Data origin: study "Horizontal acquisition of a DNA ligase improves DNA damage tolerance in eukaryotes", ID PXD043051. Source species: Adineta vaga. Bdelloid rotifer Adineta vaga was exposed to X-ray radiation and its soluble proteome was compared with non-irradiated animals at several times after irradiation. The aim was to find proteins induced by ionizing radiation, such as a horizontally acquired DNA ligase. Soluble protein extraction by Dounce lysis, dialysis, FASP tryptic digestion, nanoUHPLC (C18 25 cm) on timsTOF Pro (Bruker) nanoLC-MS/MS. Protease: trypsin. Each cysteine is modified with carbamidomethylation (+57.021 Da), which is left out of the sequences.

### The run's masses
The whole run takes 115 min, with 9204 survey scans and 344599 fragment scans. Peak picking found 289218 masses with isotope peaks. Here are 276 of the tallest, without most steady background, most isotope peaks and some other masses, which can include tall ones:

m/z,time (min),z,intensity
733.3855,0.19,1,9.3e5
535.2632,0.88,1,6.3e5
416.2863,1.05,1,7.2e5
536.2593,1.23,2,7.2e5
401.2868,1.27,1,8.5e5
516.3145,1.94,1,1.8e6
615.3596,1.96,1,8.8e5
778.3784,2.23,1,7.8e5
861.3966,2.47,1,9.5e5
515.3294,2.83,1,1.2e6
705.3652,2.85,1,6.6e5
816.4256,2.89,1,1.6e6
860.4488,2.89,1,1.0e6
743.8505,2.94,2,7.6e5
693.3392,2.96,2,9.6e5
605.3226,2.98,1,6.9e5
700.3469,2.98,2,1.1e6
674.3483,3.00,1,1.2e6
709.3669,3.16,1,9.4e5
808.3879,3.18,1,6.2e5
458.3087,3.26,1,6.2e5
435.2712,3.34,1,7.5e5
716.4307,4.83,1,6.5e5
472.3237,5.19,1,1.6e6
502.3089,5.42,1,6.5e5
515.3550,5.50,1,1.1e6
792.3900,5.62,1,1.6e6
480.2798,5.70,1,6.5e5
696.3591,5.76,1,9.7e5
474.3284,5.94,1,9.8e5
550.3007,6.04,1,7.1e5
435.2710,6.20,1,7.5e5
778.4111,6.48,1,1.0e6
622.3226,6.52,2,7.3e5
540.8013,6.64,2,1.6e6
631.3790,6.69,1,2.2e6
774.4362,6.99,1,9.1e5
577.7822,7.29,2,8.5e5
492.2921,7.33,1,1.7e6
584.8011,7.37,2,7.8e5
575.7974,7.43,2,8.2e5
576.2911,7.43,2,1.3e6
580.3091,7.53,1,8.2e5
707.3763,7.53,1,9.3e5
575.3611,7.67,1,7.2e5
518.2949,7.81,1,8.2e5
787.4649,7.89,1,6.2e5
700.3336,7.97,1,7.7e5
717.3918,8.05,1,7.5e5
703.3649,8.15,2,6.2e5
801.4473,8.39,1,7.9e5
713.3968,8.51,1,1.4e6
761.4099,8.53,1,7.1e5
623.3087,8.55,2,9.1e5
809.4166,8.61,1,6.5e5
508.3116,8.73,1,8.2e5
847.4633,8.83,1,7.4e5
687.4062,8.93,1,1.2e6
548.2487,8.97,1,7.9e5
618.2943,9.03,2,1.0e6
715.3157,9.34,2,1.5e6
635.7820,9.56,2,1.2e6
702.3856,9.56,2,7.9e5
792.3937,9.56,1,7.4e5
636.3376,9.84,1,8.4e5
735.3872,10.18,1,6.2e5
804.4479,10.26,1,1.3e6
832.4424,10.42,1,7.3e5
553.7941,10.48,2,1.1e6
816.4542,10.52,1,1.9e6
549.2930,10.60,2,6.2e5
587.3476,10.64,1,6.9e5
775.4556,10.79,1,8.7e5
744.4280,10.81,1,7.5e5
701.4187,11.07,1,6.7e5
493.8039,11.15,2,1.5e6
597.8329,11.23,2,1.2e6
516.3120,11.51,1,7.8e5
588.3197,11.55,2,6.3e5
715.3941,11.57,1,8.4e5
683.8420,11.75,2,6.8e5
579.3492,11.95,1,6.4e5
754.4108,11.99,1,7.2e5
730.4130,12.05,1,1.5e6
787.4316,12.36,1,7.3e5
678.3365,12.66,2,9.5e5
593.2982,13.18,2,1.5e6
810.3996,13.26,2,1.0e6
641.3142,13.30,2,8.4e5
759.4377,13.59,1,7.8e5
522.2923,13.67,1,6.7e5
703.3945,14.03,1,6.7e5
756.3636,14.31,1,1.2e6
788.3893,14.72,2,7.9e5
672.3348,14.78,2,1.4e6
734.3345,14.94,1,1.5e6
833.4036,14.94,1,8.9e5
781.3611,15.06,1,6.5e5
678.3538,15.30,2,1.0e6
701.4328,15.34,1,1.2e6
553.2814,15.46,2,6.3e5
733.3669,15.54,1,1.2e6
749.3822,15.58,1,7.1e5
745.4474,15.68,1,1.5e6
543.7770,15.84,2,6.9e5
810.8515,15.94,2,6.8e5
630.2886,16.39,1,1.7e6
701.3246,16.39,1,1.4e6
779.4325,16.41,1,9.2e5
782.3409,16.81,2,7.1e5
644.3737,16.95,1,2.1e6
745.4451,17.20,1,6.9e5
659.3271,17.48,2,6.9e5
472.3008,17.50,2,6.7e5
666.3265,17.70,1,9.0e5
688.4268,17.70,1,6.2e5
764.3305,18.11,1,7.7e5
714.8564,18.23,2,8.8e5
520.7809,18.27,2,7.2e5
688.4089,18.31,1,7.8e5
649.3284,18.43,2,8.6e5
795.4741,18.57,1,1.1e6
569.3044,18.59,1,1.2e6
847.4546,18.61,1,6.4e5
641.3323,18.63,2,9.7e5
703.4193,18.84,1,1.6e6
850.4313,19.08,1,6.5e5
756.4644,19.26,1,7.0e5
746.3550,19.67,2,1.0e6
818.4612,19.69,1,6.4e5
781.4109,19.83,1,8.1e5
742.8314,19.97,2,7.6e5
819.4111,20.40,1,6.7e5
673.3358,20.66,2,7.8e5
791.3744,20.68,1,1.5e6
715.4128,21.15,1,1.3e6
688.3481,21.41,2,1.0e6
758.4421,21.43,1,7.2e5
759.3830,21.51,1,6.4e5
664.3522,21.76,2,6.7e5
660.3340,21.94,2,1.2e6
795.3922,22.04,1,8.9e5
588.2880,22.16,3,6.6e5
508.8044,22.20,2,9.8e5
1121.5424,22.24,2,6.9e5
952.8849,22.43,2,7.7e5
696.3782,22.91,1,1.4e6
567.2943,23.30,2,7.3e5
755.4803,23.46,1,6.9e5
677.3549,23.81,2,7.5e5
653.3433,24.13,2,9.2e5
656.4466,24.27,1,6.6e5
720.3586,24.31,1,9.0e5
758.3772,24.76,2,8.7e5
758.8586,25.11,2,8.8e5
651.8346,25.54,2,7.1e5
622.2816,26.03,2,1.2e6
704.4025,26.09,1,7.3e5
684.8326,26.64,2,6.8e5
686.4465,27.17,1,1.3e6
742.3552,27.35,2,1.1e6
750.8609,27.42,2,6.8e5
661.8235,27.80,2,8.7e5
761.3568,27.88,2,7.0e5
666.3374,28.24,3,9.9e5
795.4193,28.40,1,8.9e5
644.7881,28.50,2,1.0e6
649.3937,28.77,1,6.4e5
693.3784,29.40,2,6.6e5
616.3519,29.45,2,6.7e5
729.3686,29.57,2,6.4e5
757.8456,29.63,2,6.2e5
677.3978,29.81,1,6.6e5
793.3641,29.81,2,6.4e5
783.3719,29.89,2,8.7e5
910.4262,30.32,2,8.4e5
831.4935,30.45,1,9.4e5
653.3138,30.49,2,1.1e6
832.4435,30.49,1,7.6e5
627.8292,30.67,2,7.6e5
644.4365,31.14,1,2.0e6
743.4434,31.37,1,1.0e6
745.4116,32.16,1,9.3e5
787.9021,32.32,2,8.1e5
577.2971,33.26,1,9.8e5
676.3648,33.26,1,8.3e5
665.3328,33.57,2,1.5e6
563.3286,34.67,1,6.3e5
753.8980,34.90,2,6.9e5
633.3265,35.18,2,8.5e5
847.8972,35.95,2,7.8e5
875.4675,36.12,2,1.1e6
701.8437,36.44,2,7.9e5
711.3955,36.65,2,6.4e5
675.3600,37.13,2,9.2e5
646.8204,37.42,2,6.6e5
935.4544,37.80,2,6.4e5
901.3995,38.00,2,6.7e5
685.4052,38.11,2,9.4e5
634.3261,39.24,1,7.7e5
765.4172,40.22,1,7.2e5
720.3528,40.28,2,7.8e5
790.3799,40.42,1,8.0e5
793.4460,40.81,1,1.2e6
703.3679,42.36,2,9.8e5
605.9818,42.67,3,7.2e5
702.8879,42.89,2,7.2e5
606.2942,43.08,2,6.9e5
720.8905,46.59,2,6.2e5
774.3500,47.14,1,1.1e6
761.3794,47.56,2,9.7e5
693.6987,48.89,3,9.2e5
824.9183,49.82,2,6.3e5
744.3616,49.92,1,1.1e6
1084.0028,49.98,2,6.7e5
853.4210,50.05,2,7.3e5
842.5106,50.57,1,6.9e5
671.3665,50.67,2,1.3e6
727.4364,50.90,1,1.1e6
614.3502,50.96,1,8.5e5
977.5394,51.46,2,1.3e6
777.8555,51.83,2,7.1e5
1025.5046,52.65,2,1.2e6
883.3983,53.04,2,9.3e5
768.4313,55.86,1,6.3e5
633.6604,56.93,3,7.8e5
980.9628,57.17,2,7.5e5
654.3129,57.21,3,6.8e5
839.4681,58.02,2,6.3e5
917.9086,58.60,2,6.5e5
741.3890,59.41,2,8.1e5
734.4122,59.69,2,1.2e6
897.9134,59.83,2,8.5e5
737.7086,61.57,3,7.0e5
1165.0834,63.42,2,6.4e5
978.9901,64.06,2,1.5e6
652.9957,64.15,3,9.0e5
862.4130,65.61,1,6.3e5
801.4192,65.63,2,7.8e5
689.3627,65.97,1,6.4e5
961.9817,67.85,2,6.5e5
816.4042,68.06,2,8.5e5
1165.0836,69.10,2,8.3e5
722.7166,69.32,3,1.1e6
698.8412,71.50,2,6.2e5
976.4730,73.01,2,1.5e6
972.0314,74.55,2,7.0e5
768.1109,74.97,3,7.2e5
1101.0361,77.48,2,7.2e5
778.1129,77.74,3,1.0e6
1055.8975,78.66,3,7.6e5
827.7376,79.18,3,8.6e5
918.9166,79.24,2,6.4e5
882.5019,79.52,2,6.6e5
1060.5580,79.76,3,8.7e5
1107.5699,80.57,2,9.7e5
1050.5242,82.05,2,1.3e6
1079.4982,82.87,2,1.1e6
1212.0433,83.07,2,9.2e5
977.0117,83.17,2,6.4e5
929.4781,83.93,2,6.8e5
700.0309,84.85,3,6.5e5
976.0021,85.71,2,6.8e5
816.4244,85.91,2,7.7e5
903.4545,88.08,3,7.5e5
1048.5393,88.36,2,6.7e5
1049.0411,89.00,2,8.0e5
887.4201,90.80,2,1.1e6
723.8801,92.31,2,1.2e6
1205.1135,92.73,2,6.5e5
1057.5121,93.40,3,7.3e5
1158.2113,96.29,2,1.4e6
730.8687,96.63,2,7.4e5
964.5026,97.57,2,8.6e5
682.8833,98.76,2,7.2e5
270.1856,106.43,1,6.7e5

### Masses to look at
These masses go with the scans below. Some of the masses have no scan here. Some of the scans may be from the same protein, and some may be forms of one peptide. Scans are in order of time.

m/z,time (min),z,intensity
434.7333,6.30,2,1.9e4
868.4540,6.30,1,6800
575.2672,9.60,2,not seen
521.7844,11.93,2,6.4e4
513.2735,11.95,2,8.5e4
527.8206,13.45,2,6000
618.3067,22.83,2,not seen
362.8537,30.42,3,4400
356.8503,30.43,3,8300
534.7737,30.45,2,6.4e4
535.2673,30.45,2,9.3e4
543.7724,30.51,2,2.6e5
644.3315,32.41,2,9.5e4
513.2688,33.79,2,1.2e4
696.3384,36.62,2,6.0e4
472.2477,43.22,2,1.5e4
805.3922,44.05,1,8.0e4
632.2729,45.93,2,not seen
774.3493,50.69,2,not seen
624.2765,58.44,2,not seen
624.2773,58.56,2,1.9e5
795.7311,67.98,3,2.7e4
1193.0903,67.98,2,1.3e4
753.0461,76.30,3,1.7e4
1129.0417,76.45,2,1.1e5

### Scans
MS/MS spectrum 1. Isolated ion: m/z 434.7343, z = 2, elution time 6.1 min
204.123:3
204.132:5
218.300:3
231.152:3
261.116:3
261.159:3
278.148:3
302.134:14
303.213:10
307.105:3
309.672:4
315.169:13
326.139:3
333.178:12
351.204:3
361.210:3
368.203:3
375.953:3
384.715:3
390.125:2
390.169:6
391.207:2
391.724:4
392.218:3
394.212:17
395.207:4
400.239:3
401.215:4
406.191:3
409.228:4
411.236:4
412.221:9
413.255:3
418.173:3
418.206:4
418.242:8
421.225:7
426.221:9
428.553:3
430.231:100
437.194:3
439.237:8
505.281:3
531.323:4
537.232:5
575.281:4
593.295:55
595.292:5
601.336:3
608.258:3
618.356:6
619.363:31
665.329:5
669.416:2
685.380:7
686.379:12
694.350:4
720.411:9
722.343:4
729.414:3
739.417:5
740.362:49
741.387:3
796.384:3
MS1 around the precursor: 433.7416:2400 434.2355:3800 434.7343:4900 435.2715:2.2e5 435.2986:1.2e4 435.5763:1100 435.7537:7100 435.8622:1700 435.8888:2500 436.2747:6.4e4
Peak annotations: {"y2": 204.132, "y3-H2O": 315.169, "y3": 333.178, "int(YPE)": 390.169, "a3": 411.236, "y4-H2O": 412.221, "b3-H2O": 421.225, "prec-NH3++": 426.221, "y4": 430.231, "b3": 439.237, "int(FYPE)": 537.232, "y5-H2O": 575.281, "y5": 593.295, "b5": 665.329, "b6": 722.343, "y6": 740.362}
Proposed sequence: KFYPEGK
Reliability: very strong
From: a variant or close relative of EF-hand domain-containing protein (XAT740_LOCUS58237, A0A816G1Y3, Adineta ricciae)

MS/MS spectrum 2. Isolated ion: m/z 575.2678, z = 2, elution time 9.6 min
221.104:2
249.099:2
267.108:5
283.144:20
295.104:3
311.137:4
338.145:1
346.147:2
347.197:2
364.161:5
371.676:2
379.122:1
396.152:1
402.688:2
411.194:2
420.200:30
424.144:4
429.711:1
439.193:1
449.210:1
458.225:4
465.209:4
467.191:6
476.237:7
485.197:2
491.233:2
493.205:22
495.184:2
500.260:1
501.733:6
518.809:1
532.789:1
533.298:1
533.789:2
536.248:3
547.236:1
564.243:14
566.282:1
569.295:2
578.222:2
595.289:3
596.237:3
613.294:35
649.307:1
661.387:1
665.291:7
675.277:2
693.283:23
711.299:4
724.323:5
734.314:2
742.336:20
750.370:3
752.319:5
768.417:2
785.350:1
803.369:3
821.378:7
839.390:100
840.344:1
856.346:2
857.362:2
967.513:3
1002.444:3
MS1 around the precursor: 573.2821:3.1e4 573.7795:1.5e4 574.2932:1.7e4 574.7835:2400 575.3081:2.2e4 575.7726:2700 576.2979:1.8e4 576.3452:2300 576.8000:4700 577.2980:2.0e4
Peak annotations: {"int(EH-H2O)": 249.099, "int(EH)": 267.108, "a2": 283.144, "b2": 311.137, "int(HEA)": 338.145, "y3": 347.197, "int(PEH)": 364.161, "y6++": 371.676, "int(EHE)": 396.152, "y7-H2O++": 411.194, "y7++": 420.200, "y4-H2O": 458.225, "int(EHEA)": 467.191, "y4": 476.237, "b8-H2O++": 493.205, "y8++": 501.733, "int(PEHEA)": 564.243, "y5-H2O": 595.289, "y5": 613.294, "int(PEHEAE)": 693.283, "y6-H2O": 724.323, "y6": 742.336, "y7-H2O": 821.378, "y7": 839.390, "b7-H2O": 856.346, "y8": 1002.444}
Proposed sequence: FYPEHEAEK
Reliability: very strong
From: EF-hand domain-containing protein (XAT740_LOCUS58237, A0A816G1Y3, Adineta ricciae)

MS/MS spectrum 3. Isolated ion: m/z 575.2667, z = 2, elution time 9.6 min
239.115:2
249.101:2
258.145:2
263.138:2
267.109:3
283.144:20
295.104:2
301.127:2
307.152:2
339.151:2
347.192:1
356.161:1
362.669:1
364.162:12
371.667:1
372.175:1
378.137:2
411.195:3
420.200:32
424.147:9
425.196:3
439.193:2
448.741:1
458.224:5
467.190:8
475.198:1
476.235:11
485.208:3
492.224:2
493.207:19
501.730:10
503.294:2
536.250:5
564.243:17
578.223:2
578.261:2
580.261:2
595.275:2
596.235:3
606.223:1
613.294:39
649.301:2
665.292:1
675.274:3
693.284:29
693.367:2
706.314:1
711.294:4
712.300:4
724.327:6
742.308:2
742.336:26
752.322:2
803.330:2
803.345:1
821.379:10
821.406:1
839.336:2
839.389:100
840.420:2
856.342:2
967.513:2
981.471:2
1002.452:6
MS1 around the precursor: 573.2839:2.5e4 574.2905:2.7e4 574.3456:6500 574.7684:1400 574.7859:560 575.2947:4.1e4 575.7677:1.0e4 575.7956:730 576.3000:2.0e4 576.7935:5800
The same precursor as scan 2 and at about the same time. Recurring here: that scan's y3, y4, y5, y6, y7, y7++, y8 and y8++.
Peak annotations: {"int(EH-CO)": 239.115, "y2-H2O": 258.145, "int(EH)": 267.109, "a2": 283.144, "y5++": 307.152, "y3": 347.192, "y6-H2O++": 362.669, "int(PEH)": 364.162, "y7-H2O++": 411.195, "y7++": 420.200, "y4-H2O": 458.224, "int(EHEA)": 467.190, "y4": 476.235, "b8-H2O++": 493.207, "y8++": 501.730, "int(PEHEA)": 564.243, "y5": 613.294, "int(PEHEAE)": 693.284, "y6-H2O": 724.327, "y6": 742.336, "b6": 803.330, "y7-H2O": 821.379, "y7": 839.389, "y8": 1002.452}
Proposed sequence: FYPEHEAEK
Reliability: very strong
From: EF-hand domain-containing protein (XAT740_LOCUS58237, A0A816G1Y3, Adineta ricciae)

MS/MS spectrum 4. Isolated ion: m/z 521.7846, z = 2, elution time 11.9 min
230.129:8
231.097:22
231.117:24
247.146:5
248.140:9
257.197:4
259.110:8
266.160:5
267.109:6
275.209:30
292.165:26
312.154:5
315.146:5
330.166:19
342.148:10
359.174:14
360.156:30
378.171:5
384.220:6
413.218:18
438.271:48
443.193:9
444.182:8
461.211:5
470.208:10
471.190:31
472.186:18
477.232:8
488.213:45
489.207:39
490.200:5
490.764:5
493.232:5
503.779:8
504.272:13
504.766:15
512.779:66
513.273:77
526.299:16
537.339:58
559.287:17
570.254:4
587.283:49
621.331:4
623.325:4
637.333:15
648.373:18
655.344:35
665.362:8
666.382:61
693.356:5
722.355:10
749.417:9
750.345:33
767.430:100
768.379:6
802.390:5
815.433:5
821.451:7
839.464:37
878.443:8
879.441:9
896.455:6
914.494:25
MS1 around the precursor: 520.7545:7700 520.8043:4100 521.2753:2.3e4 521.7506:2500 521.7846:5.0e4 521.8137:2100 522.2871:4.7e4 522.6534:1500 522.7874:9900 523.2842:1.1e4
Peak annotations: {"int(TE)": 231.097, "a2": 248.140, "y2-H2O": 257.197, "b2-NH3": 259.110, "y2": 275.209, "int(YK)": 292.165, "int(TEV-H2O)": 312.154, "int(TEV)": 330.166, "b3-H2O": 359.174, "b3-NH3": 360.156, "y6++": 384.220, "y3": 438.271, "int(FTEV)": 477.232, "b4-H2O": 488.213, "int(TEVY)": 493.232, "prec-H2O++": 512.779, "prec-NH3++": 513.273, "y4": 537.339, "b5-H2O": 587.283, "y5-H2O": 648.373, "y5": 666.382, "y6-H2O": 749.417, "b6-H2O": 750.345, "y6": 767.430, "b7-H2O": 878.443, "b7-H2O isotope": 879.441, "b7": 896.455, "y7": 914.494}
Proposed sequence: QFTEVYKK
Reliability: very strong
From: EF-hand domain-containing protein (XAT740_LOCUS58237, A0A816G1Y3, Adineta ricciae)

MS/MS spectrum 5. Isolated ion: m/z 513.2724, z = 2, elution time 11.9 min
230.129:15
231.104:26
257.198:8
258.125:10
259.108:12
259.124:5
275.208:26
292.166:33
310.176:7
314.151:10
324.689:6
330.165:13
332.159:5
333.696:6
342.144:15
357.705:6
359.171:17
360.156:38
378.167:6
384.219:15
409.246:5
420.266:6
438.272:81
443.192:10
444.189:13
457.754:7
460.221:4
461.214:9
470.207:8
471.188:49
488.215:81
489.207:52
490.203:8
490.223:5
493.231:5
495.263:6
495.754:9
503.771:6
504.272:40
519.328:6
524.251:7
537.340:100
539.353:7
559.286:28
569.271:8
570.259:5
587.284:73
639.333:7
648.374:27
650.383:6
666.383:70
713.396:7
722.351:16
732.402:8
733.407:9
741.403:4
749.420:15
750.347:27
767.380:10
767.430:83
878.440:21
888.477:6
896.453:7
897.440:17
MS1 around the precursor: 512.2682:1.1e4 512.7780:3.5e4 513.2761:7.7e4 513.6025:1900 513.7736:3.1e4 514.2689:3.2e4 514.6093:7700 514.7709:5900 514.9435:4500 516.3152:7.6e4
Relative to scan 4, this peptide measures about 17.02 Da lighter. The peaks in common include that scan's y2, y3, y4, y5, y6 and y6++.
Peak annotations: {"y2-H2O": 257.198, "b2": 259.108, "y2": 275.208, "int(YK)": 292.166, "y5-H2O++": 324.689, "int(TEV)": 330.165, "a3": 332.159, "y5++": 333.696, "b3-H2O": 342.144, "b3": 360.156, "int(FTE)": 378.167, "y6++": 384.219, "y3": 438.272, "y7++": 457.754, "b4-H2O": 471.188, "int(TEVY)": 493.231, "y4-H2O": 519.328, "y4": 537.340, "b5-H2O": 570.259, "y5-H2O": 648.374, "y5": 666.383, "y6-H2O": 749.420, "y6": 767.430}
Proposed sequence: [Gln->pyro-Glu]-QFTEVYKK
Reliability: very strong
From: EF-hand domain-containing protein (XAT740_LOCUS58237, A0A816G1Y3, Adineta ricciae)

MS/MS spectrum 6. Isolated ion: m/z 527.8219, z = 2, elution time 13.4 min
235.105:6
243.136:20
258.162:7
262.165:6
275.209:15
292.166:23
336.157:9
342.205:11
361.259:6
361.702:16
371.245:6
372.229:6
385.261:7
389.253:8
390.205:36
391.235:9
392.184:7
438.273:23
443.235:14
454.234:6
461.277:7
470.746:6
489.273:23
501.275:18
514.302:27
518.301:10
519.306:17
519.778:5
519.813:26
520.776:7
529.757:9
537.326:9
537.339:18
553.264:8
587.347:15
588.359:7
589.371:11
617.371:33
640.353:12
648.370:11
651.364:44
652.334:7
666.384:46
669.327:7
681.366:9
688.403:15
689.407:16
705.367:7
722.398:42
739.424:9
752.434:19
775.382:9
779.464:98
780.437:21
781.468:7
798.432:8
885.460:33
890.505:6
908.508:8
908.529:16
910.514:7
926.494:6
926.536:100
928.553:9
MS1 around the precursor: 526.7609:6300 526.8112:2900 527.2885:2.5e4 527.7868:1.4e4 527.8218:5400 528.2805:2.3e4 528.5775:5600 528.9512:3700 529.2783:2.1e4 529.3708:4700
Peak annotations: {"int(LE)": 243.136, "b2-H2O": 258.162, "y2": 275.209, "int(YK)": 292.166, "int(LEV)": 342.205, "a3": 361.259, "b3-H2O": 371.245, "b3-NH3": 372.229, "b3": 389.253, "int(FLE)": 390.205, "int(VYK)": 391.235, "int(EVY)": 392.184, "y3": 438.273, "int(FLEV)": 489.273, "b4-NH3": 501.275, "b4": 518.301, "prec-NH3++": 519.306, "y4": 537.339, "a5": 589.371, "b5": 617.371, "y5-H2O": 648.370, "y5": 666.384, "a6": 752.434, "y6": 779.464, "b6": 780.437, "b7-H2O": 890.505, "b7": 908.529, "y7": 926.536}
Proposed sequence: KFLEVYKK
Reliability: very strong
From: a variant or close relative of EF-hand domain-containing protein (XAT740_LOCUS58237, A0A816G1Y3, Adineta ricciae)

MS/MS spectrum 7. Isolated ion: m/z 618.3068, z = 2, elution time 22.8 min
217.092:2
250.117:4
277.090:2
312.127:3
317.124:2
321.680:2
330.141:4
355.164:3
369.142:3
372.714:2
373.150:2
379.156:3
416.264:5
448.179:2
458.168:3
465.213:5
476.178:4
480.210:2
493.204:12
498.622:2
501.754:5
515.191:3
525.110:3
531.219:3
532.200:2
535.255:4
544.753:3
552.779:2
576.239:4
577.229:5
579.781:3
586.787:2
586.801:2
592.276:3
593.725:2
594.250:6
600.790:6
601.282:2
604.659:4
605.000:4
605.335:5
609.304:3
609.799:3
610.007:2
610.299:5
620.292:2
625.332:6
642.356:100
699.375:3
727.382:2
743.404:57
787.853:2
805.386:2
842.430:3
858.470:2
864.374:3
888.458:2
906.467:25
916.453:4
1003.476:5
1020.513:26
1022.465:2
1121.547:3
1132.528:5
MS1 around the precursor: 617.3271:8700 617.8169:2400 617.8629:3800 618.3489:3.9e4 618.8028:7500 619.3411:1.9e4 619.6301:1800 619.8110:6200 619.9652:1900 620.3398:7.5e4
Peak annotations: {"b3-H2O": 312.127, "y5++": 321.680, "b3": 330.141, "int(PEQ)": 355.164, "y3": 416.264, "b4-NH3": 476.178, "int(TNYT)": 480.210, "b4": 493.204, "y8-H2O++": 501.754, "b5-H2O": 576.239, "b5-NH3": 577.229, "b5": 594.250, "prec-H2O++": 609.304, "prec-NH3++": 609.799, "prec-NH3++ isotope": 610.299, "y5-NH3": 625.332, "y5": 642.356, "y6": 743.404, "y7-H2O": 888.458, "y7": 906.467, "y8-NH3": 1003.476, "y8": 1020.513, "y9": 1121.547}
Proposed sequence: NTNYTPEQIR
Reliability: very strong
From: EF-hand domain-containing protein (XAT740_LOCUS58237, A0A816G1Y3, Adineta ricciae)

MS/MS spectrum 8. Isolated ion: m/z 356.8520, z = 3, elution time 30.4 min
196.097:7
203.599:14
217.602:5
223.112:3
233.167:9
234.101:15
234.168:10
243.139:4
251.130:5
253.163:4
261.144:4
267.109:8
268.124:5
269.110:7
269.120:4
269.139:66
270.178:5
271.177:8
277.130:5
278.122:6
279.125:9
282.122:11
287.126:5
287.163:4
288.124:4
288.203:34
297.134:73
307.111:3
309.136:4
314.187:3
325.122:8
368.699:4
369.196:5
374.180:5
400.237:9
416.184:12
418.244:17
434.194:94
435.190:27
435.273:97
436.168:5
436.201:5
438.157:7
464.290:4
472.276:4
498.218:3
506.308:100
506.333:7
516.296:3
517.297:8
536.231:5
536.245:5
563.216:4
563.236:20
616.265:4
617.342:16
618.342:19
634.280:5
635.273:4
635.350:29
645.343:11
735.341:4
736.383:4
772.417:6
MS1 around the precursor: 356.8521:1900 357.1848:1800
Peak annotations: none
Proposed sequence: no peptide assigned

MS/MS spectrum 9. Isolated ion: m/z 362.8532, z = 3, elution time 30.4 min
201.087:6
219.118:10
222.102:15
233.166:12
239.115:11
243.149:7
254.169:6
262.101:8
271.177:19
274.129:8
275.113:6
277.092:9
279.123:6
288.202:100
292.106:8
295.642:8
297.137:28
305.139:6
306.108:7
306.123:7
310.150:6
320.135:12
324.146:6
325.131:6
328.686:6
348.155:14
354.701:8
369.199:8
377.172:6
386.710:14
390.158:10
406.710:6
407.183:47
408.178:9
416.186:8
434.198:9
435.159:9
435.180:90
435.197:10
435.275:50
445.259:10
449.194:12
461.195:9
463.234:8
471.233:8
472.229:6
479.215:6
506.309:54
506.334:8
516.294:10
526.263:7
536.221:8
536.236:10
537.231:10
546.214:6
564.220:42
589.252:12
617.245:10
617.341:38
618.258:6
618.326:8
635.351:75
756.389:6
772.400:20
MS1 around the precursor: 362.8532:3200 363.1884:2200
Peak annotations: {"int(EA)": 201.087, "y2-NH3": 271.177, "y2": 288.202, "b2-H2O": 297.137, "int(WH)": 324.146, "int(EAF)": 348.155, "y6++": 386.710, "b3-H2O": 434.198, "b3-NH3": 435.180, "y3": 435.275, "y7-NH3++": 471.233, "y4": 506.309, "b4-NH3": 564.220, "y5-H2O": 617.341, "y5-NH3": 618.326, "y5": 635.351, "y6": 772.400}
Proposed sequence: QWHEAFLR
Reliability: very strong
From: EF-hand domain-containing protein (XAT740_LOCUS58237, A0A816G1Y3, Adineta ricciae)

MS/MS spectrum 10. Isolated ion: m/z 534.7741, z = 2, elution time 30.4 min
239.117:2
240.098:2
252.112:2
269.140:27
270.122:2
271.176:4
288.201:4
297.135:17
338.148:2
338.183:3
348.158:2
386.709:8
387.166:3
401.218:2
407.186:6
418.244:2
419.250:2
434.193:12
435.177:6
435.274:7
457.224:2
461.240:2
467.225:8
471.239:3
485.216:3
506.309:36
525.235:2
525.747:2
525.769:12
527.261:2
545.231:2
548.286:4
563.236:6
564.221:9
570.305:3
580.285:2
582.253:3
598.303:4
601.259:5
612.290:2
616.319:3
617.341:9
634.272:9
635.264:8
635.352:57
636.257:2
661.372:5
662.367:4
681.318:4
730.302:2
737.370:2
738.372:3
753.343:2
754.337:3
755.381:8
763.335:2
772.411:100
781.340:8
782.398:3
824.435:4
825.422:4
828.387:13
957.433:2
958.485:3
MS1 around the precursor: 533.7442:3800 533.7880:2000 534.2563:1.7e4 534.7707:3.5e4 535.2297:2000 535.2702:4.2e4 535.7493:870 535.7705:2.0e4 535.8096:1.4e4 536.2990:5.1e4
Peak annotations: none
Proposed sequence: not identified

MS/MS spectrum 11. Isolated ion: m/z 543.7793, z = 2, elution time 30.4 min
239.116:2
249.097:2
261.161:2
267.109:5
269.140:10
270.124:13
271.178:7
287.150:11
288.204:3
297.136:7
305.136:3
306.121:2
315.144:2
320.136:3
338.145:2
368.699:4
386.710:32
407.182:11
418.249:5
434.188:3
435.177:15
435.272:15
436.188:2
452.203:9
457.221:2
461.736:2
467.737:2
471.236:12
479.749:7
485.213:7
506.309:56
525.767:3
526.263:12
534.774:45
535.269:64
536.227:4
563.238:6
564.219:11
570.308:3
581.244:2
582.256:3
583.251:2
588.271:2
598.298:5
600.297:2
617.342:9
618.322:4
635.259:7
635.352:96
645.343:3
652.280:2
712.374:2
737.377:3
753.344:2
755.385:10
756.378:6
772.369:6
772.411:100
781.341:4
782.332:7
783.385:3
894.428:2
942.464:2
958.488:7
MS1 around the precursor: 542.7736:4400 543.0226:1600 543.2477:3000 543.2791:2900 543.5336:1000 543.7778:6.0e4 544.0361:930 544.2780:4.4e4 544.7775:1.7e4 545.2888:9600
The same neutral mass as scan 9, at another charge and at about the same time. The peaks in common include scan 9's y2, y3, y4, y5, y6 and y6++.
Peak annotations: {"int(HE-CO)": 239.116, "int(HE-H2O)": 249.097, "int(FL)": 261.161, "int(HE)": 267.109, "y2-NH3": 271.178, "a2": 287.150, "y2": 288.204, "b2-H2O": 297.136, "b2": 315.144, "int(HEA-H2O)": 320.136, "int(HEA)": 338.145, "y6++": 386.710, "y3-NH3": 418.249, "b3-NH3": 435.177, "y3": 435.272, "b3": 452.203, "y7-NH3++": 471.236, "y7++": 479.749, "int(HEAF)": 485.213, "y4": 506.309, "prec-H2O++": 534.774, "prec-NH3++": 535.269, "b4-H2O": 563.238, "b4-NH3": 564.219, "b4": 581.244, "y5-H2O": 617.342, "y5-NH3": 618.322, "b5-NH3": 635.259, "y5": 635.352, "b5": 652.280, "y6-NH3": 755.385, "y6": 772.411, "b6-H2O": 781.341, "b6-NH3": 782.332, "b7-H2O": 894.428, "y7": 958.488}
Proposed sequence: QWHEAFLR
Reliability: very strong
From: EF-hand domain-containing protein (XAT740_LOCUS58237, A0A816G1Y3, Adineta ricciae)

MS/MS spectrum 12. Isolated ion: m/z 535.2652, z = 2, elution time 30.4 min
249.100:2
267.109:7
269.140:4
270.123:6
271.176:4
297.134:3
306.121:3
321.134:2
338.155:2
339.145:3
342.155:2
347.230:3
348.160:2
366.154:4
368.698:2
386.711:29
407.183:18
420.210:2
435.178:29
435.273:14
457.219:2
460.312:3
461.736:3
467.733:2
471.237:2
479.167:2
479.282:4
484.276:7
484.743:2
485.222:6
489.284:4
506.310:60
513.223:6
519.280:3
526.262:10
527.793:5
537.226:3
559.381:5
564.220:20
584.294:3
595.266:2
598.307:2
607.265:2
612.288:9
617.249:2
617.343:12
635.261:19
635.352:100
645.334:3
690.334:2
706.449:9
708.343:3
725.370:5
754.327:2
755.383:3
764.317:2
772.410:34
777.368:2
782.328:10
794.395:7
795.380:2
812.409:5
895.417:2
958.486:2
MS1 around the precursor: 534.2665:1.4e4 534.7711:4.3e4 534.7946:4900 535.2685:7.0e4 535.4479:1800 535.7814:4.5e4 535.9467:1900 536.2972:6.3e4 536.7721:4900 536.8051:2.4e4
Against scan 9, the neutral mass is about 17.02 Da lighter. The peaks in common include scan 9's y3, y4, y5, y6 and y6++.
Peak annotations: {"int(HE-H2O)": 249.100, "int(HE)": 267.109, "a2": 270.123, "y2-NH3": 271.176, "y6++": 386.711, "a3": 407.183, "b3": 435.178, "y3": 435.273, "y7-NH3++": 471.237, "y4-NH3": 489.284, "y4": 506.310, "prec-H2O++": 526.262, "b4": 564.220, "a5": 607.265, "b5-H2O": 617.249, "y5-H2O": 617.343, "b5": 635.261, "y5": 635.352, "y6-NH3": 755.383, "b6-H2O": 764.317, "y6": 772.410, "b6": 782.328, "b7": 895.417, "y7": 958.486}
Proposed sequence: [Gln->pyro-Glu]-QWHEAFLR
Reliability: very strong
From: EF-hand domain-containing protein (XAT740_LOCUS58237, A0A816G1Y3, Adineta ricciae)

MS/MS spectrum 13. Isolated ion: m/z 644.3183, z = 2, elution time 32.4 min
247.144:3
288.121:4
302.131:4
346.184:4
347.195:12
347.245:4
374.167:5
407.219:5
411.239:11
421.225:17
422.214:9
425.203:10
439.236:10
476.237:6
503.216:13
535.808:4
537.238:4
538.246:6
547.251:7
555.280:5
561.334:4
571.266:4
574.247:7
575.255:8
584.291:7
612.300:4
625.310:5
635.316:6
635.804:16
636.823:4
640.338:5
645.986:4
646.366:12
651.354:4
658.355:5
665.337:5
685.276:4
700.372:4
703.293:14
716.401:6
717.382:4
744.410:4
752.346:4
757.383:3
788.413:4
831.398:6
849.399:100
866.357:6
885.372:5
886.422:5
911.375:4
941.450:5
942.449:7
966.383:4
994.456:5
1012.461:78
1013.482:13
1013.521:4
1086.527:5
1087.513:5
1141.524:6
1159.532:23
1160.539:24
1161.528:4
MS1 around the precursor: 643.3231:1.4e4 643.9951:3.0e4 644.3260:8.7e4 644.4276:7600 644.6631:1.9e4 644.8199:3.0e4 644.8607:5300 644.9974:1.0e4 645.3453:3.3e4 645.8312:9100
Peak annotations: {"y3": 347.195, "a3": 411.239, "b3-H2O": 421.225, "b3-NH3": 422.214, "y7++": 425.203, "b3": 439.236, "y4": 476.237, "int(PEFE)": 503.216, "int(FYPE)": 537.238, "b9++": 571.266, "prec-H2O++": 635.316, "prec-NH3++": 635.804, "b5": 665.337, "int(PEFEAE)": 703.293, "y6": 752.346, "y7-H2O": 831.398, "y7": 849.399, "b7": 941.450, "b8-H2O": 994.456, "b9": 1141.524, "y9": 1159.532, "y9 isotope": 1160.539}
Proposed sequence: KFYPEFEAEK
Reliability: very strong
From: a variant or close relative of EF-hand domain-containing protein (XAT740_LOCUS58237, A0A816G1Y3, Adineta ricciae)

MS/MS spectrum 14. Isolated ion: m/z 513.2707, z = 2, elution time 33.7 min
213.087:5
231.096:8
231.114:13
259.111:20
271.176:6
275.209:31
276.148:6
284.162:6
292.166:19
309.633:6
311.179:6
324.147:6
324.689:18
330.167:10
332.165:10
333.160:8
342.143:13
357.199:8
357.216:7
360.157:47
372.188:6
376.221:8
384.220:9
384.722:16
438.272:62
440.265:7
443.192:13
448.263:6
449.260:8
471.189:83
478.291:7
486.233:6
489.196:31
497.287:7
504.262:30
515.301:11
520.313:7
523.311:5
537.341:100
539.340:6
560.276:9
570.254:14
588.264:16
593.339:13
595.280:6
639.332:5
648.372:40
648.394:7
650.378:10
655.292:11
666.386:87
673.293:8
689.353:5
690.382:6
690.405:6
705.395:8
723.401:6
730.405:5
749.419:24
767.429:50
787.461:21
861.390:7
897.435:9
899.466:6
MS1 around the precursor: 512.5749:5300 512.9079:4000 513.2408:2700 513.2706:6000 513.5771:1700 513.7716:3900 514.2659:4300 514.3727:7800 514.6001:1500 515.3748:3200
The same precursor as scan 5, but 22 min later. Recurring here: scan 5's b2, b3, y2, y3, y4, y5, y6 and y6++.
Peak annotations: {"int(TE-H2O)": 213.087, "int(TE)": 231.096, "a2": 231.114, "b2": 259.111, "y2": 275.209, "int(YK)": 292.166, "y5-H2O++": 324.689, "int(TEV)": 330.167, "a3": 332.165, "b3-H2O": 342.143, "b3": 360.157, "y6++": 384.220, "y3": 438.272, "b4-H2O": 471.189, "b4": 489.196, "prec-H2O++": 504.262, "y4-NH3": 520.313, "y4": 537.341, "a5": 560.276, "b5-H2O": 570.254, "b5": 588.264, "y5-H2O": 648.372, "y5": 666.386, "y6-H2O": 749.419, "y6": 767.429}
Proposed sequence: [Gln->pyro-Glu]-QFTEVYKK
Reliability: very strong
From: EF-hand domain-containing protein (XAT740_LOCUS58237, A0A816G1Y3, Adineta ricciae)

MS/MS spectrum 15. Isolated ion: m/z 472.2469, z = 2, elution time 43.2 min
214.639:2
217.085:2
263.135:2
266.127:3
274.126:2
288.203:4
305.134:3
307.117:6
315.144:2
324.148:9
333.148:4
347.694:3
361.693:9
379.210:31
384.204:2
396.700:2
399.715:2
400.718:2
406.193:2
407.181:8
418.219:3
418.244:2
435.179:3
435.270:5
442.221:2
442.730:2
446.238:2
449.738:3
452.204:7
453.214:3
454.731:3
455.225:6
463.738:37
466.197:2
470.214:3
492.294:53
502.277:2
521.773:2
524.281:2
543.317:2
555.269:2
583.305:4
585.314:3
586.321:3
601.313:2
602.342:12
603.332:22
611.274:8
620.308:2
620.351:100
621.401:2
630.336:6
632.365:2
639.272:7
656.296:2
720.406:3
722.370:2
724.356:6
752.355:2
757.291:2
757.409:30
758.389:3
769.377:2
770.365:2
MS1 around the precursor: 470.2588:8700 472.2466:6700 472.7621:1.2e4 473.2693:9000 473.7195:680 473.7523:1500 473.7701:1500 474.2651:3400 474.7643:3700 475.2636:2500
Peak annotations: {"int(HQ)": 266.127, "y2": 288.203, "b2": 324.148, "y6++": 379.210, "y3-NH3": 418.244, "b3-NH3": 435.179, "y3": 435.270, "int(QGFL)": 446.238, "b3": 452.204, "prec-NH3++": 463.738, "int(HQGF)": 470.214, "y4": 492.294, "y5-NH3": 603.332, "y5": 620.351, "b5-NH3": 639.272, "b5": 656.296, "b6-NH3": 752.355, "y6": 757.409, "b6": 769.377}
Proposed sequence: WHQGFLR
Reliability: very strong
From: a variant or close relative of EF-hand domain-containing protein (XAT740_LOCUS58237, A0A816G1Y3, Adineta ricciae)

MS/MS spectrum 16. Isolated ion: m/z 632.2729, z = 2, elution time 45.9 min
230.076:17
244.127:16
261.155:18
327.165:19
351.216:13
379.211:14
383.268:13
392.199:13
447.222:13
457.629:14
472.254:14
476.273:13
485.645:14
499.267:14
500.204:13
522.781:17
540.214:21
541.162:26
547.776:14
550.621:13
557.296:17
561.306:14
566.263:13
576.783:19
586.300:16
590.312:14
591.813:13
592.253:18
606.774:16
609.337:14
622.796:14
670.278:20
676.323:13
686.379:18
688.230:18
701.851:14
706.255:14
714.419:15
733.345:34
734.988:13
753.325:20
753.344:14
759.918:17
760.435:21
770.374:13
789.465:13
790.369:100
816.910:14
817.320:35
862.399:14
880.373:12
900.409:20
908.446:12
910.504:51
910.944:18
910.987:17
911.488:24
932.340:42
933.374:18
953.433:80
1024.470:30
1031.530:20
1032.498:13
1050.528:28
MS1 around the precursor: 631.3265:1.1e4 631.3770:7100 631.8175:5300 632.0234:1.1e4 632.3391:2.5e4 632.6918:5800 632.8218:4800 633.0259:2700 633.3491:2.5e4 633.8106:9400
Peak annotations: {"y2-NH3": 244.127, "y2": 261.155, "y3": 392.199, "b4": 447.222, "y8++": 540.214, "y5": 670.278, "y6-CH4SO": 753.325, "y6": 817.320, "y7": 932.340}
Proposed sequence: LAFDM[Oxidation]YDMNK
Reliability: strong
From: a variant or close relative of EF-hand domain-containing protein (XAT740_LOCUS58237, A0A816G1Y3, Adineta ricciae)

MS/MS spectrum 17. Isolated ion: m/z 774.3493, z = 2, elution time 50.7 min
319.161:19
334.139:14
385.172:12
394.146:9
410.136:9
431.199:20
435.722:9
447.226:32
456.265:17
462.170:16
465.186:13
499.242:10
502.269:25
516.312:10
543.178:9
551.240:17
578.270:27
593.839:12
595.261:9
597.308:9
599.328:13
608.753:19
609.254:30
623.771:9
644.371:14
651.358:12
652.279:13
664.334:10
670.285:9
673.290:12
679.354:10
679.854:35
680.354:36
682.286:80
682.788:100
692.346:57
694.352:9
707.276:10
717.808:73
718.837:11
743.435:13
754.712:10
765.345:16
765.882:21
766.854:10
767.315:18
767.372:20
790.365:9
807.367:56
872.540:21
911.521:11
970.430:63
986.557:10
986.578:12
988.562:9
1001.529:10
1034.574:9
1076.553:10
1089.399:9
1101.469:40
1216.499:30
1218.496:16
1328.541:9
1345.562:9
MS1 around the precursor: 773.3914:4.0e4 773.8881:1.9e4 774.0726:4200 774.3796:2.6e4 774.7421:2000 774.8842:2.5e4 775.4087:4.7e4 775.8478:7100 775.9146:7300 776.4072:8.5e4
Compared with scan 16, the neutral mass is about 284.15 Da heavier. Shared peaks include that scan's b4. Moved by the same mass, divided by the ion's charge: that scan's y6 to 1101.469 (y9 here), y7 to 1216.499 (y10 here), y8++ to 682.286 (y11++ here).
Peak annotations: {"y3": 319.161, "int(AFD)": 334.139, "int(FDM)": 394.146, "int(DMY)": 410.136, "b4": 447.226, "y9++": 551.240, "b5": 578.270, "y10++": 608.753, "y11-H2O++": 673.290, "y11++": 682.286, "y11++ isotope": 682.788, "y6": 692.346, "y12++": 717.808, "prec-H2O++": 765.345, "y7": 807.367, "y8": 970.430, "y9": 1101.469, "y10": 1216.499, "y11-H2O": 1345.562}
Proposed sequence: LAFDMYDMNKN[Deamidated]GK
Reliability: strong
From: a variant or close relative of EF-hand domain-containing protein (XAT740_LOCUS58237, A0A816G1Y3, Adineta ricciae)

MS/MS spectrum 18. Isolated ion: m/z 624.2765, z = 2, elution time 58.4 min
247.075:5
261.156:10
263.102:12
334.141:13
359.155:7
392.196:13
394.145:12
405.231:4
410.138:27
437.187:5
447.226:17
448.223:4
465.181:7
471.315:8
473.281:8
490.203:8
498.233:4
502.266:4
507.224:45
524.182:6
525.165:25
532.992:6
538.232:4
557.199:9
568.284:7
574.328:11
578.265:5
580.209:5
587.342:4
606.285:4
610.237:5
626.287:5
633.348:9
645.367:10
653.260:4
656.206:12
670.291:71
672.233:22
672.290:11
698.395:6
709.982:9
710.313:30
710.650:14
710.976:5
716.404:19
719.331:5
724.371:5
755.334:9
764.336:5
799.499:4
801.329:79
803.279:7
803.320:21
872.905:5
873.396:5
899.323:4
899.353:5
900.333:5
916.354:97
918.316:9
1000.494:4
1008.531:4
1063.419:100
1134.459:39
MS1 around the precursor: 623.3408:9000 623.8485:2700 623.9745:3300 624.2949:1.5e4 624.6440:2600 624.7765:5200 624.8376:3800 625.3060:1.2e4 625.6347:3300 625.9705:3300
Relative to scan 16, the neutral mass is about 15.99 Da lighter. Recurring here: scan 16's b4, y2, y3 and y5. Shifted by that mass: scan 16's y6 to 801.329, y7 to 916.354.
Peak annotations: {"int(DM)": 247.075, "y2": 261.156, "int(FD)": 263.102, "int(AFD)": 334.141, "y3": 392.196, "int(FDM)": 394.145, "int(DMY)": 410.138, "b4": 447.226, "int(AFDM)": 465.181, "y4-NH3": 490.203, "y4": 507.224, "int(YDMN)": 524.182, "int(DMYD)": 525.165, "b5": 578.265, "y5-NH3": 653.260, "y5": 670.291, "y6": 801.329, "y7-NH3": 899.323, "y7-NH3 isotope": 900.333, "y7": 916.354, "y8": 1063.419, "y9": 1134.459}
Proposed sequence: LAFDMYDMNK
Reliability: very strong
From: a variant or close relative of EF-hand domain-containing protein (XAT740_LOCUS58237, A0A816G1Y3, Adineta ricciae)

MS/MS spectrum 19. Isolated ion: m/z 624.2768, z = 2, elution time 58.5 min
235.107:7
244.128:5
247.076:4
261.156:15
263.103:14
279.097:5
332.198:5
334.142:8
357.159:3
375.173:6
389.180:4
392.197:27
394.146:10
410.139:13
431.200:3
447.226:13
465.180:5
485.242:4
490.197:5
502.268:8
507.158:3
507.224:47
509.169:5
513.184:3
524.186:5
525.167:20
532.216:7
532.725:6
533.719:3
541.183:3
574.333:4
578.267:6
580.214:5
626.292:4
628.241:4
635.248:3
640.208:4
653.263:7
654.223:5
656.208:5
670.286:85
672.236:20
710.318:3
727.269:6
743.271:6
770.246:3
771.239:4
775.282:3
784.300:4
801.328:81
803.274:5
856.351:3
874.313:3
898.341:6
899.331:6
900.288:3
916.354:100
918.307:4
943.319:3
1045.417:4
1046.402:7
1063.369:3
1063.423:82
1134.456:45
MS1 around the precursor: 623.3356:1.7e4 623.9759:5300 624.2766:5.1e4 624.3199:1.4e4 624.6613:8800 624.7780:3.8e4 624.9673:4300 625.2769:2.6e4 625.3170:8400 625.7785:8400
Same precursor as scan 18 and at about the same time. The peaks in common include scan 18's y2, y3, y4, y5, y6, y7, y8 and y9.
Peak annotations: {"int(FD-CO)": 235.107, "y2-NH3": 244.128, "int(DM)": 247.076, "y2": 261.156, "int(FD)": 263.103, "int(YD)": 279.097, "b3": 332.198, "int(AFD)": 334.142, "y3-NH3": 375.173, "y3": 392.197, "int(FDM)": 394.146, "int(DMY)": 410.139, "b4": 447.226, "int(AFDM)": 465.180, "y4-NH3": 490.197, "y4": 507.224, "int(DMYD)": 525.167, "y8++": 532.216, "int(MYDM)": 541.183, "b5": 578.267, "y5-NH3": 653.263, "y5": 670.286, "y6-NH3": 784.300, "y6": 801.328, "b7": 856.351, "y7-H2O": 898.341, "y7-NH3": 899.331, "y7": 916.354, "y8-H2O": 1045.417, "y8-NH3": 1046.402, "y8": 1063.423, "y9": 1134.456}
Proposed sequence: LAFDMYDMNK
Reliability: very strong
From: a variant or close relative of EF-hand domain-containing protein (XAT740_LOCUS58237, A0A816G1Y3, Adineta ricciae)

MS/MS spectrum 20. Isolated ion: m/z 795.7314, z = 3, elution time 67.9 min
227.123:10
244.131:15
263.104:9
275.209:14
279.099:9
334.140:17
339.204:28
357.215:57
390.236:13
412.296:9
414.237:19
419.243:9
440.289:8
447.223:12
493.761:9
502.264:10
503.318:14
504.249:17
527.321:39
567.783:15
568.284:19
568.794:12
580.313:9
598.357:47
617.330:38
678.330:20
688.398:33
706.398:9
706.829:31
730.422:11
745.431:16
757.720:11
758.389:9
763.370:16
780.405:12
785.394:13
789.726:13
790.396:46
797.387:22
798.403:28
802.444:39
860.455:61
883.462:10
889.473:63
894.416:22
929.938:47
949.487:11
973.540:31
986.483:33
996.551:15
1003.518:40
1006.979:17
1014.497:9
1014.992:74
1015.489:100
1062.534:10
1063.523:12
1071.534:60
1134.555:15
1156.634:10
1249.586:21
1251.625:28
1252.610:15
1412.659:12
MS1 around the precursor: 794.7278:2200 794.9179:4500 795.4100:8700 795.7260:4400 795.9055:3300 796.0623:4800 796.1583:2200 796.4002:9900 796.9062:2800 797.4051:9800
Peak annotations: {"b2": 244.131, "int(FD)": 263.104, "y2": 275.209, "int(YD)": 279.099, "int(AFD)": 334.140, "b3-H2O": 339.204, "b3": 357.215, "y3": 390.236, "int(KLGL)": 412.296, "b4": 414.237, "int(LAFD)": 447.223, "y9++": 502.264, "y4": 503.318, "b5": 527.321, "y10++": 567.783, "y10++ isotope": 568.284, "b6": 598.357, "y6": 688.398, "y12++": 706.829, "b7": 745.431, "y13++": 763.370, "prec-H2O+++": 789.726, "y7": 802.444, "b8": 860.455, "y8": 889.473, "y15++": 894.416, "y16++": 929.938, "b9": 973.540, "y17++": 986.483, "y9": 1003.518, "y18++": 1014.992, "y18++ isotope": 1015.489, "y19-H2O++": 1062.534, "y19++": 1071.534, "y10": 1134.555, "y11": 1249.586, "b11": 1251.625, "y12": 1412.659}
Proposed sequence: DKLGLAFDIYDMNSNGQIDKK
Reliability: very strong
From: EF-hand domain-containing protein (XAT740_LOCUS58237, A0A816G1Y3, Adineta ricciae)

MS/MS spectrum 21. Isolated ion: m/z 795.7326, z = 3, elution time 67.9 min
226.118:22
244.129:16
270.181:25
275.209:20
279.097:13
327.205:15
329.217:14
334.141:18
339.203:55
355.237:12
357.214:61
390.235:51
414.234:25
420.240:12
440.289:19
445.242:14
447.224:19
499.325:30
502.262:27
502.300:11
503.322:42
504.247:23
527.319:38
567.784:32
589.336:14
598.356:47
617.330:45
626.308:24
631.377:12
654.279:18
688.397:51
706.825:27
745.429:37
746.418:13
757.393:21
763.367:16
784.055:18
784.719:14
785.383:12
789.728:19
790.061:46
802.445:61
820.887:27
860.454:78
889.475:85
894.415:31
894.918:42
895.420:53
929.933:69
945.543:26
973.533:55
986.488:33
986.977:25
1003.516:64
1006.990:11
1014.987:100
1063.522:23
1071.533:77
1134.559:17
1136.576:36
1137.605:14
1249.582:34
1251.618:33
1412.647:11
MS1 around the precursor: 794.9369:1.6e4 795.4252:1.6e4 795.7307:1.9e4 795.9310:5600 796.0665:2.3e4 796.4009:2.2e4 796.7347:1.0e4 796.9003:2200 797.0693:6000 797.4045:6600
Same precursor as scan 20 and at about the same time. Recurring here: that scan's y12, y12++, y13++, y15++, y16++, y17++, y18++ and y19++.
Peak annotations: {"b2-H2O": 226.118, "b2": 244.129, "y2": 275.209, "int(YD)": 279.097, "a3": 329.217, "int(AFD)": 334.141, "b3-H2O": 339.203, "int(LGLA)": 355.237, "b3": 357.214, "y3": 390.235, "b4": 414.234, "y8++": 445.242, "int(LAFD)": 447.224, "a5": 499.325, "y9++": 502.262, "y4": 503.322, "b5": 527.319, "y10++": 567.784, "b6": 598.356, "b11++": 626.308, "y5": 631.377, "y6": 688.397, "y12++": 706.825, "b7": 745.429, "y20+++": 757.393, "y13++": 763.367, "prec-H2O+++": 789.728, "prec-NH3+++": 790.061, "y7": 802.445, "y14++": 820.887, "b8": 860.454, "y8": 889.475, "y15++": 894.415, "y15++ isotope": 894.918, "y15++ 2nd isotope": 895.420, "y16++": 929.933, "a9": 945.543, "b9": 973.533, "y17++": 986.488, "y9": 1003.516, "y18++": 1014.987, "y19++": 1071.533, "y10": 1134.559, "y11": 1249.582, "b11": 1251.618, "y12": 1412.647}
Proposed sequence: DKLGLAFDIYDMNSNGQIDKK
Reliability: very strong
From: EF-hand domain-containing protein (XAT740_LOCUS58237, A0A816G1Y3, Adineta ricciae)

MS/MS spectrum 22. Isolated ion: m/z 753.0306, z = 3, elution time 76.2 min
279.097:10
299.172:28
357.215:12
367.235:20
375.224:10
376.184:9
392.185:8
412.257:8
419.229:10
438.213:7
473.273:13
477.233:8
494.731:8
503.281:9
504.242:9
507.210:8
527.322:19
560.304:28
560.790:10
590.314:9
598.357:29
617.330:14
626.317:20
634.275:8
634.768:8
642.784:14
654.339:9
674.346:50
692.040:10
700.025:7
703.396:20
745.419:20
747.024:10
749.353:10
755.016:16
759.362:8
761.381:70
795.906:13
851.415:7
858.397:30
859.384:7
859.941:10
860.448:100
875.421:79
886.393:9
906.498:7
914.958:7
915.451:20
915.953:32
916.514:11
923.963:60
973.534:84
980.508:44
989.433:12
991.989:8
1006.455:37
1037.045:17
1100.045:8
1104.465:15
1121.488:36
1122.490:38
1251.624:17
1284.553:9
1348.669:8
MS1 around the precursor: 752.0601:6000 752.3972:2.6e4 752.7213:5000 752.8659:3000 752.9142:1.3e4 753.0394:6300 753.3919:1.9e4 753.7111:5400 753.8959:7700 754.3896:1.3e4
Relative to scan 20, this peptide measures about 128.10 Da lighter. The peaks in common include scan 20's b3, b5, b6, b7, b8, b9 and b11. Shifted by that mass: that scan's y4 to 375.224 (y3 here), y6 to 560.304 (y5 here), y7 to 674.346 (y6 here), y8 to 761.381 (y7 here), y9 to 875.421 (y8 here).
Peak annotations: {"int(YD)": 279.097, "int(GQI)": 299.172, "b3": 357.215, "y3": 375.224, "int(FDI)": 376.184, "int(DIY)": 392.185, "y8++": 438.213, "y9-H2O++": 494.731, "y4": 503.281, "int(DIYD)": 507.210, "b5": 527.322, "y5": 560.304, "b6": 598.357, "b11++": 626.317, "y11++": 642.784, "y6": 674.346, "b7": 745.419, "prec-H2O+++": 747.024, "y7": 761.381, "y8-NH3": 858.397, "b8": 860.448, "y8": 875.421, "b9": 973.534, "y9-NH3": 989.433, "y9": 1006.455, "y10-NH3": 1104.465, "y10": 1121.488, "y10 isotope": 1122.490, "b11": 1251.624, "y11": 1284.553}
Proposed sequence: DKLGLAFDIYDMNSNGQIDK
Reliability: very strong
From: EF-hand domain-containing protein (XAT740_LOCUS58237, A0A816G1Y3, Adineta ricciae)

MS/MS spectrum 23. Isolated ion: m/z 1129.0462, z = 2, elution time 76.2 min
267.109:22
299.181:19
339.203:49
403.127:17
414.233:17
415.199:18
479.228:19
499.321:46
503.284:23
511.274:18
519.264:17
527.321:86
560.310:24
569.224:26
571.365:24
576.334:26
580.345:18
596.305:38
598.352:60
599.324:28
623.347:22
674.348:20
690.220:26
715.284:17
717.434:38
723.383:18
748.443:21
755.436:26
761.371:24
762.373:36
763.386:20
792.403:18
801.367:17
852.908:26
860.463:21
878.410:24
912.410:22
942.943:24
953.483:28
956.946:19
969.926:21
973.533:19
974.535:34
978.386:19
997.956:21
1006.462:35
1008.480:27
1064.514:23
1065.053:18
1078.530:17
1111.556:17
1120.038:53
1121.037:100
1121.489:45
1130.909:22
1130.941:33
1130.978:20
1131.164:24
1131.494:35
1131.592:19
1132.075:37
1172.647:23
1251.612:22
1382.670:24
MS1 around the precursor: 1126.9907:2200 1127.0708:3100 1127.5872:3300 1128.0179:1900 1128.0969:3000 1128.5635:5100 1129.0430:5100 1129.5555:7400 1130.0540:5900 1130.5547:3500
The same neutral mass as scan 22, in a different charge state and at about the same time. Recurring here: scan 22's b9, b11, y4, y5, y6, y7, y9 and y10.
Peak annotations: {"b3-H2O": 339.203, "b4": 414.233, "a5": 499.321, "y4": 503.284, "b5": 527.321, "y5": 560.310, "b6-H2O": 580.345, "b6": 598.352, "y6": 674.348, "y7": 761.371, "b8": 860.463, "b9": 973.533, "y9": 1006.462, "prec-H2O++": 1120.038, "y10": 1121.489, "b11": 1251.612, "b12": 1382.670}
Proposed sequence: DKLGLAFDIYDMNSNGQIDK
Reliability: very strong
From: EF-hand domain-containing protein (XAT740_LOCUS58237, A0A816G1Y3, Adineta ricciae)

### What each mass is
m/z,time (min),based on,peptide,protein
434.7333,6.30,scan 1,KFYPEGK,a variant or close relative of EF-hand domain-containing protein (A0A816G1Y3)
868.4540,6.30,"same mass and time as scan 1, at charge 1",KFYPEGK,a variant or close relative of EF-hand domain-containing protein (A0A816G1Y3)
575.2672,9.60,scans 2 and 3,FYPEHEAEK,EF-hand domain-containing protein (A0A816G1Y3)
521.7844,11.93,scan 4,QFTEVYKK,EF-hand domain-containing protein (A0A816G1Y3)
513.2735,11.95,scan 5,[Gln->pyro-Glu]-QFTEVYKK,EF-hand domain-containing protein (A0A816G1Y3)
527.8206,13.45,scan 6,KFLEVYKK,a variant or close relative of EF-hand domain-containing protein (A0A816G1Y3)
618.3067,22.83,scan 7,NTNYTPEQIR,EF-hand domain-containing protein (A0A816G1Y3)
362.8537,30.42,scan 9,QWHEAFLR,EF-hand domain-containing protein (A0A816G1Y3)
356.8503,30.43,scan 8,not assigned,-
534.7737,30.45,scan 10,not assigned,-
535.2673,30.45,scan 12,[Gln->pyro-Glu]-QWHEAFLR,EF-hand domain-containing protein (A0A816G1Y3)
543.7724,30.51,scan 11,QWHEAFLR,EF-hand domain-containing protein (A0A816G1Y3)
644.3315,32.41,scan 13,KFYPEFEAEK,a variant or close relative of EF-hand domain-containing protein (A0A816G1Y3)
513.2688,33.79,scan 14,[Gln->pyro-Glu]-QFTEVYKK,EF-hand domain-containing protein (A0A816G1Y3)
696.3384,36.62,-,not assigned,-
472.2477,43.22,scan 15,WHQGFLR,a variant or close relative of EF-hand domain-containing protein (A0A816G1Y3)
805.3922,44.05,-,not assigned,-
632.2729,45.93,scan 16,LAFDM[Oxidation]YDMNK,a variant or close relative of EF-hand domain-containing protein (A0A816G1Y3)
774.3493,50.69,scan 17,LAFDMYDMNKN[Deamidated]GK,a variant or close relative of EF-hand domain-containing protein (A0A816G1Y3)
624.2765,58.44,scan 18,LAFDMYDMNK,a variant or close relative of EF-hand domain-containing protein (A0A816G1Y3)
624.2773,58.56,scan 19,LAFDMYDMNK,a variant or close relative of EF-hand domain-containing protein (A0A816G1Y3)
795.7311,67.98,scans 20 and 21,DKLGLAFDIYDMNSNGQIDKK,EF-hand domain-containing protein (A0A816G1Y3)
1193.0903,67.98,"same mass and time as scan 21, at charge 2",DKLGLAFDIYDMNSNGQIDKK,EF-hand domain-containing protein (A0A816G1Y3)
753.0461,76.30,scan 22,DKLGLAFDIYDMNSNGQIDK,EF-hand domain-containing protein (A0A816G1Y3)
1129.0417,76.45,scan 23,DKLGLAFDIYDMNSNGQIDK,EF-hand domain-containing protein (A0A816G1Y3)

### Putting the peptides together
- Scans 1, 2, 3, 4, 5, 6, 7, 9, 11, 12, 13, 14, 15, 16, 17, 18, 19, 20, 21, 22 and 23: 12 peptides of EF-hand domain-containing protein (XAT740_LOCUS58237, A0A816G1Y3, Adineta ricciae) or of its close relatives.